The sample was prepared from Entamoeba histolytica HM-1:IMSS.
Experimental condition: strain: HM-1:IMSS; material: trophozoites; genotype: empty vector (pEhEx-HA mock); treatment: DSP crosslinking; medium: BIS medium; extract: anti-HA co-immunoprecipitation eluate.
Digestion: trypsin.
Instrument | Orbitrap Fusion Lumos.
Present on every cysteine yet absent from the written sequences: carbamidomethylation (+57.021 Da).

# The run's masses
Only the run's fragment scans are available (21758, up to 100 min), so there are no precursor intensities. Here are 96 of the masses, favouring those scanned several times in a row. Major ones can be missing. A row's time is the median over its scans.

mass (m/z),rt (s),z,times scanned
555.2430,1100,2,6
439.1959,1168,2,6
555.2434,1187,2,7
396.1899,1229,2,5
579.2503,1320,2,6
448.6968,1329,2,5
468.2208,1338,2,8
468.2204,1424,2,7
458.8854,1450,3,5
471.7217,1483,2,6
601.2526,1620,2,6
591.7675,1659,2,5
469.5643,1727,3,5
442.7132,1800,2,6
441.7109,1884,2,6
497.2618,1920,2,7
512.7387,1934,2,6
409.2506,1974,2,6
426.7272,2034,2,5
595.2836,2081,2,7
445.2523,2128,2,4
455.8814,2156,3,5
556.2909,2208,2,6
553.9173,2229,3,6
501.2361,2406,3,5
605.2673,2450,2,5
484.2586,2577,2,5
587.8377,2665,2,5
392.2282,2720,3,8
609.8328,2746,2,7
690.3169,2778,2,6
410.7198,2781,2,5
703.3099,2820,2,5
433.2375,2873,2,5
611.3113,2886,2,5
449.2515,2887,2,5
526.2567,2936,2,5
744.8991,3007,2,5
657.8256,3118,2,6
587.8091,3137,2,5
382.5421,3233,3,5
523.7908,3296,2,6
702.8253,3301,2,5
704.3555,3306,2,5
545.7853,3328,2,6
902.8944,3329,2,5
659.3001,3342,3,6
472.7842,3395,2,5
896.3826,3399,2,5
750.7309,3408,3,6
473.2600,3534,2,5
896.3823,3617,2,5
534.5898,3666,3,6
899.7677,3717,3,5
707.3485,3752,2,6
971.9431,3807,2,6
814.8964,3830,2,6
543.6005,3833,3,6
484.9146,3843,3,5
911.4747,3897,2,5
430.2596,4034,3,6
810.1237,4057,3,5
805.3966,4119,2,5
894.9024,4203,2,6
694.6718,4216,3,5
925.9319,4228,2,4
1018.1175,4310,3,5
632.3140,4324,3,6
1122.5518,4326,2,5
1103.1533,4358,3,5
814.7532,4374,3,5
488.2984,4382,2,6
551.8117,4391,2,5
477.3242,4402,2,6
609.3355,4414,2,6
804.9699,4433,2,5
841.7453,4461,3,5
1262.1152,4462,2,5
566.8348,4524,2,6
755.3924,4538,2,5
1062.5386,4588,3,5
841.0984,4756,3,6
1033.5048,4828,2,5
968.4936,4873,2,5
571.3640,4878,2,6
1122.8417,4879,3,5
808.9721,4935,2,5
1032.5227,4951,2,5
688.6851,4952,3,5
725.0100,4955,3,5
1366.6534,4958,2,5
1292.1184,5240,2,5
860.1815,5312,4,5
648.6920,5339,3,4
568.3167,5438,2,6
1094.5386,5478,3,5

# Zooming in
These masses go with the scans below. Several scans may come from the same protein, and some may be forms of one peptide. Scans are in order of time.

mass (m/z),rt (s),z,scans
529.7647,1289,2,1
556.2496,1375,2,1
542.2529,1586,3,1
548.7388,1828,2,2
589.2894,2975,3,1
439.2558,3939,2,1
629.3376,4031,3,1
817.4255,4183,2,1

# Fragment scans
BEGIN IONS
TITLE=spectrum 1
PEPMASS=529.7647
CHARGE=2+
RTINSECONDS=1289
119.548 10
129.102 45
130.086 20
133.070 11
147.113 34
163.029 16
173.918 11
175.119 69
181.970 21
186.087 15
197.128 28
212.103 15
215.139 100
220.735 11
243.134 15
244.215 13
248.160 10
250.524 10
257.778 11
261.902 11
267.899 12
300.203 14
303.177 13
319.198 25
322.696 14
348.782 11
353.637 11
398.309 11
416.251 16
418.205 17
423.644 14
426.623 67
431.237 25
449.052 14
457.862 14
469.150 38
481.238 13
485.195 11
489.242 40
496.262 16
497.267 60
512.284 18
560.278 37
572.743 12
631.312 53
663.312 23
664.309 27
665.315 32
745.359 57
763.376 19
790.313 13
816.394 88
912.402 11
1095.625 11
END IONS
Call: ELANAEQQR, probability 99%
Protein: Uncharacterized protein (EHI_059690, C4M339)
What each peak is: 175.119 (y1); 303.177 (y2); 431.237 (y3); 560.278 (y4); 631.312 (y5); 745.359 (y6); 816.394 (y7); 243.134 (b2); 481.238 (b5-H2O); 215.139 (a2)

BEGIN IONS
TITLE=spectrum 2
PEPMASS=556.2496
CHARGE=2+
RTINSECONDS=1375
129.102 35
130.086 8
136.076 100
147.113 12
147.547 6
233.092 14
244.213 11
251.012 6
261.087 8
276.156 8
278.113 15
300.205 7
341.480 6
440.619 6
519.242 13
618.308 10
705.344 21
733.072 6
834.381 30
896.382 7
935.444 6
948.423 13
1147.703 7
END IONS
Call: YNESVNEEK, probability 99%
Protein: Uncharacterized protein (EHI_059690, C4M339)
What each peak is: 147.113 (y1); 276.156 (y2); 519.242 (y4); 618.308 (y5); 705.344 (y6); 834.381 (y7); 948.423 (y8); 278.113 (b2); 129.102 (y1-H2O); 130.086 (y1-NH3); 261.087 (b2-NH3); 136.076 (Imm-Y)

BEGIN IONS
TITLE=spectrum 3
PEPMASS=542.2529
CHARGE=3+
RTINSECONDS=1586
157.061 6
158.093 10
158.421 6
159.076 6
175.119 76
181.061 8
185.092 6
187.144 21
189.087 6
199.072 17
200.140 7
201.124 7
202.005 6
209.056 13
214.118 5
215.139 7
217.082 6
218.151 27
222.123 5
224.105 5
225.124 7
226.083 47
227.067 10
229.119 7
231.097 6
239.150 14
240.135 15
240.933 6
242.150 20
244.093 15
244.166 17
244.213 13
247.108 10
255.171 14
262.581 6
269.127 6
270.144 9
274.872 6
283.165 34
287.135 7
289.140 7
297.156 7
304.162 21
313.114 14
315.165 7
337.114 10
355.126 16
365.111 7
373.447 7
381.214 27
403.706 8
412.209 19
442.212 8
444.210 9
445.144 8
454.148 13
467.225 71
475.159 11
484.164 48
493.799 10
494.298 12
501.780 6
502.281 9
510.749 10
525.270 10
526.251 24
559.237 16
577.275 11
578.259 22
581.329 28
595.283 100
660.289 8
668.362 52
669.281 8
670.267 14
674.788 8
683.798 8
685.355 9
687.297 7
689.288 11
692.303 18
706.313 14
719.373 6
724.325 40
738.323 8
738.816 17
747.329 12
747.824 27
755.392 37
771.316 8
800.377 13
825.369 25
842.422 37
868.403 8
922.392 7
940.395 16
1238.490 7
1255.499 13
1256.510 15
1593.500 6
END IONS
Call: IQKGEEDTEQYER, probability 99%
Protein: Uncharacterized protein (EHI_059690, C4M339)
What each peak is: 175.119 (y1); 304.162 (y2); 467.225 (y3); 595.283 (y4); 724.325 (y5); 825.369 (y6); 940.395 (y7); 1255.499 (y10); 692.303 (y11^2+); 242.150 (b2); 685.355 (b6); 800.377 (b7); 158.093 (y1-NH3); 287.135 (y2-NH3); 577.275 (y4-H2O); 578.259 (y4-NH3); 289.140 (y4-H2O^2+); 706.313 (y5-H2O); 922.392 (y7-H2O); 1238.490 (y10-NH3); 683.798 (y11-NH3^2+); 747.329 (y12-H2O^2+); 747.824 (y12-NH3^2+); 225.124 (b2-NH3); 270.144 (b5-NH3^2+); 442.212 (b8-H2O^2+); 297.156 (int. KGE-H2O); 315.165 (int. KGE); 444.210 (int. KGEE); 1256.510 (y10 isotope)

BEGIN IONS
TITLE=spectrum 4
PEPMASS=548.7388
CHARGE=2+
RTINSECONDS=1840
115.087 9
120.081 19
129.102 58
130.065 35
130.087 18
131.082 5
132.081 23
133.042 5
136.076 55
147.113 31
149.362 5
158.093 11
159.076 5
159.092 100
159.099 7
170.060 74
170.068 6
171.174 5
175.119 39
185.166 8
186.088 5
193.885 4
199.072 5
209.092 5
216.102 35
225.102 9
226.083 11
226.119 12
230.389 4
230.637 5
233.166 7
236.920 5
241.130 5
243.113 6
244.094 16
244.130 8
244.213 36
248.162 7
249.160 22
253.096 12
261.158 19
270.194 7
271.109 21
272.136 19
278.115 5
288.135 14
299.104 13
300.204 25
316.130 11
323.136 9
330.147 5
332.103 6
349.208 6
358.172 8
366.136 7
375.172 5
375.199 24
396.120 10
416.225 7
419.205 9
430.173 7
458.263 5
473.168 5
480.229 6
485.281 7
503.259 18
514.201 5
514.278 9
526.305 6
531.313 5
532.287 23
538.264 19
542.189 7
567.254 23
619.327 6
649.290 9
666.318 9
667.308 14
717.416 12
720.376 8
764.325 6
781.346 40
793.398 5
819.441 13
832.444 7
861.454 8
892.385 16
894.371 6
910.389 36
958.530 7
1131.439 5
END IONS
Call: WENEYNNK, probability 99%
Protein: Uncharacterized protein (EHI_059690, C4M339)
What each peak is: 147.113 (y1); 261.158 (y2); 375.199 (y3); 538.264 (y4); 667.308 (y5); 781.346 (y6); 910.389 (y7); 316.130 (b2); 430.173 (b3); 129.102 (y1-H2O); 130.087 (y1-NH3); 244.130 (y2-NH3); 358.172 (y3-NH3); 649.290 (y5-H2O); 764.325 (y6-NH3); 892.385 (y7-H2O); 542.189 (b4-NH3); 288.135 (a2); 136.076 (Imm-Y); 159.092 (Imm-W)

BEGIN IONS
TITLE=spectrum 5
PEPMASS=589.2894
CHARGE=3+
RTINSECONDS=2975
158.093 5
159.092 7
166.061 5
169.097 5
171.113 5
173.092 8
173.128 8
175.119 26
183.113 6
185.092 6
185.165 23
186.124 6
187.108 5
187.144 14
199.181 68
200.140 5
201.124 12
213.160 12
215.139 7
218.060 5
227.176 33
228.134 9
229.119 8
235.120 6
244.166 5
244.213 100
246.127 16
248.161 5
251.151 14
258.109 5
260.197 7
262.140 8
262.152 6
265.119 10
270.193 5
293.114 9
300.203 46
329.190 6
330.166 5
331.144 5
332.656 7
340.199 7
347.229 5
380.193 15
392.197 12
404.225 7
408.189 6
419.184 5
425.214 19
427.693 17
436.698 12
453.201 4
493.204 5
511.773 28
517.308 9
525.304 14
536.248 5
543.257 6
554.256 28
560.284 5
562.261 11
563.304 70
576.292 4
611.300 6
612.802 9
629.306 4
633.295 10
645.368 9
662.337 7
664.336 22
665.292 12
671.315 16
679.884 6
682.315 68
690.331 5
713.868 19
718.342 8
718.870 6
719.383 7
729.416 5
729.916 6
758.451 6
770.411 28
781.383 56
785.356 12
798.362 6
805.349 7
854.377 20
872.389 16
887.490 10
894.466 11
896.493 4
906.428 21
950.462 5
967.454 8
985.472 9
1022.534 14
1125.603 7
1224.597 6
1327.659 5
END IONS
Call: LHEYQNSLVQEYSR, probability 99%
Protein: Uncharacterized protein (EHI_059690, C4M339)
What each peak is: 175.119 (y1); 262.152 (y2); 425.214 (y3); 554.256 (y4); 682.315 (y5); 781.383 (y6); 894.466 (y7); 251.151 (b2); 380.193 (b3); 543.257 (b4); 671.315 (b5); 785.356 (b6); 872.389 (b7); 436.698 (b7^2+); 985.472 (b8); 158.093 (y1-NH3); 408.189 (y3-NH3); 536.248 (y4-H2O); 665.292 (y5-NH3); 332.656 (y5-H2O^2+); 854.377 (b7-H2O); 427.693 (b7-H2O^2+); 967.454 (b8-H2O); 493.204 (int. YQNS)

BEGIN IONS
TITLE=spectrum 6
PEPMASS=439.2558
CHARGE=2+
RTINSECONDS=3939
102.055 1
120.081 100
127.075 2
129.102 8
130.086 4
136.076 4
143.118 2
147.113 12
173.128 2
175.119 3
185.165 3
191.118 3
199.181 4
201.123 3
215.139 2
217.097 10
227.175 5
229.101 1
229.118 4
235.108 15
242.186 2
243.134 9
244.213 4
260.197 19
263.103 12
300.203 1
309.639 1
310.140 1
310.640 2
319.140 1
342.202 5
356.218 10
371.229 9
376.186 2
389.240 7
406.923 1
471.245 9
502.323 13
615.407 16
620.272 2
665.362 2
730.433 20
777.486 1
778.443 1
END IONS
Call: FDIIEIK, probability 80% / FDLLEIK, probability 15%
The sequence fits with Ile and with Leu.
Protein: Uncharacterized protein (EHI_059690, C4M339)
What each peak is, assuming the first: 147.113 (y1); 260.197 (y2); 389.240 (y3); 502.323 (y4); 615.407 (y5); 730.433 (y6); 263.103 (b2); 376.186 (b3); 129.102 (y1-H2O); 130.086 (y1-NH3); 242.186 (y2-H2O); 371.229 (y3-H2O); 235.108 (a2); 199.181 (int. II-CO); 201.123 (int. DI-CO); 215.139 (int. IE-CO); 227.175 (int. II); 229.118 (int. DI); 243.134 (int. IE); 342.202 (int. DII); 356.218 (int. IIE); 471.245 (int. DIIE); 102.055 (Imm-E); 120.081 (Imm-F)

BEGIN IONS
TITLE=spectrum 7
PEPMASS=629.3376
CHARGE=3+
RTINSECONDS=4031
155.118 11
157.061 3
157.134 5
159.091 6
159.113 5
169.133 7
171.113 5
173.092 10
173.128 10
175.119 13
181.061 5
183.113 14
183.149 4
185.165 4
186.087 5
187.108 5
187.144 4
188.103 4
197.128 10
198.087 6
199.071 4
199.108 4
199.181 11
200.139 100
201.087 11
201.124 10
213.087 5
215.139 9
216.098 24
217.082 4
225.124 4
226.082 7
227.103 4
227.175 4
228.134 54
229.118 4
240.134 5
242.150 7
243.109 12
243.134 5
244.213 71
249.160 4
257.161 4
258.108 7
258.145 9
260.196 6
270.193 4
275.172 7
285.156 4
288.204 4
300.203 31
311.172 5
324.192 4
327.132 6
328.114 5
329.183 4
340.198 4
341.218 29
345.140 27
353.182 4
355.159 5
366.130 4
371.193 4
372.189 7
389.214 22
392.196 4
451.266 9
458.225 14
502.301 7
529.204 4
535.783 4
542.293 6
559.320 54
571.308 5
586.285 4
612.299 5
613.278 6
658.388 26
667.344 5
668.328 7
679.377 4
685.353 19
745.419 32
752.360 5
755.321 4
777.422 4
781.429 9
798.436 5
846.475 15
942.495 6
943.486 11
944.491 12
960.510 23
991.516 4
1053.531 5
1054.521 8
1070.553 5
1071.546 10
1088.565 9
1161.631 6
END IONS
Call: NLISQEIQNTSVGLNQK, probability 99%
Protein: Uncharacterized protein (EHI_059690, C4M339)
What each peak is: 275.172 (y2); 389.214 (y3); 502.301 (y4); 559.320 (y5); 658.388 (y6); 745.419 (y7); 846.475 (y8); 960.510 (y9); 1088.565 (y10); 228.134 (b2); 341.218 (b3); 685.353 (b6); 798.436 (b7); 257.161 (y2-H2O); 258.145 (y2-NH3); 372.189 (y3-NH3); 542.293 (y5-NH3); 942.495 (y9-H2O); 943.486 (y9-NH3); 1070.553 (y10-H2O); 1071.546 (y10-NH3); 535.783 (y10-H2O^2+); 324.192 (b3-NH3); 667.344 (b6-H2O); 668.328 (b6-NH3); 200.139 (a2); 159.113 (int. SV-CO); 171.113 (int. GL); 173.128 (int. IS-CO); 183.113 (int. IS-H2O); 187.108 (int. SV); 188.103 (int. SQ-CO); 198.087 (int. SQ-H2O); 199.181 (int. LI-CO); 201.124 (int. IS); 215.139 (int. EI-CO); 216.098 (int. SQ); 225.124 (int. EI-H2O); 227.175 (int. LI); 242.150 (int. IQ); 243.109 (int. QN); 243.134 (int. EI); 258.108 (int. QE); 285.156 (int. GLN); 311.172 (int. ISQ-H2O); 327.132 (int. SQE-H2O); 329.183 (int. ISQ); 345.140 (int. SQE); 353.182 (int. QEI-H2O); 371.193 (int. QEI); 458.225 (int. ISQE); 944.491 (y9-NH3 isotope)

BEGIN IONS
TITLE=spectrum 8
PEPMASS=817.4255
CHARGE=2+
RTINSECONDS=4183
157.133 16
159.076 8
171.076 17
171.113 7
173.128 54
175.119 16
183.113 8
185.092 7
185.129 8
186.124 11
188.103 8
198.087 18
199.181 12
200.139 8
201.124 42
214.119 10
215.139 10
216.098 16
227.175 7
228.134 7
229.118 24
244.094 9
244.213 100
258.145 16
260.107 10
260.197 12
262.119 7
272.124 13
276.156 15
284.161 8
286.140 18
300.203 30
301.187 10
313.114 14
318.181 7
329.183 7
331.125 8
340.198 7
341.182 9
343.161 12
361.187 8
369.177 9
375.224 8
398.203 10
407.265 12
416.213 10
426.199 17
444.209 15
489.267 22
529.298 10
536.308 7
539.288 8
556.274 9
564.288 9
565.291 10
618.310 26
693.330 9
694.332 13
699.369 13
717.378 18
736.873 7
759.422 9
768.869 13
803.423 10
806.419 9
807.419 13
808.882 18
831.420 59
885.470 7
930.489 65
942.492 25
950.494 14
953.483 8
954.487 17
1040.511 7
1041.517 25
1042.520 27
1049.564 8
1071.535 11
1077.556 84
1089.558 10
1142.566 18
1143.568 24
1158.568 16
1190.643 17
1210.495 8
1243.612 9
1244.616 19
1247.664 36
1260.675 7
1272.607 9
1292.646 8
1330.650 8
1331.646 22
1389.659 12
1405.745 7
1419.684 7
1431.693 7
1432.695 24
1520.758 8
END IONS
Call: LDGTGLFVNVENVEK, probability 99%
Protein: Uncharacterized protein (EHI_059690, C4M339)
What each peak is: 276.156 (y2); 375.224 (y3); 489.267 (y4); 618.310 (y5); 717.378 (y6); 831.420 (y7); 416.213 (y7^2+); 930.489 (y8); 1077.556 (y9); 1190.643 (y10); 1247.664 (y11); 1520.758 (y14); 229.118 (b2); 286.140 (b3); 444.209 (b5); 803.423 (b8); 699.369 (y6-H2O); 369.177 (b4-H2O); 426.199 (b5-H2O); 201.124 (a2); 258.145 (a3); 198.087 (int. GTG-H2O); 216.098 (int. GTG); 318.181 (int. GLF); 329.183 (int. GTGL); 331.125 (int. DGTG); 343.161 (int. NVE); 361.187 (int. FVN)

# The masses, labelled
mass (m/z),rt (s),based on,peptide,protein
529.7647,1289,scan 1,ELANAEQQR,Uncharacterized protein (C4M339)
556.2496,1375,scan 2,YNESVNEEK,Uncharacterized protein (C4M339)
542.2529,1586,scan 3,IQKGEEDTEQYER,Uncharacterized protein (C4M339)
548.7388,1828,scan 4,WENEYNNK,Uncharacterized protein (C4M339)
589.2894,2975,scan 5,LHEYQNSLVQEYSR,Uncharacterized protein (C4M339)
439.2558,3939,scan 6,FDIIEIK (I or L uncertain),Uncharacterized protein (C4M339)
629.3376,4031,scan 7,NLISQEIQNTSVGLNQK,Uncharacterized protein (C4M339)
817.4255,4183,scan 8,LDGTGLFVNVENVEK,Uncharacterized protein (C4M339)

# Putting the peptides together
- Scans 1, 2, 3, 4, 5, 6, 7 and 8: 8 peptides of Uncharacterized protein (EHI_059690, C4M339). These scans cover residues 118-134, 155-161, 352-365, 564-572, 606-618 and 715-746 of its 905 residues.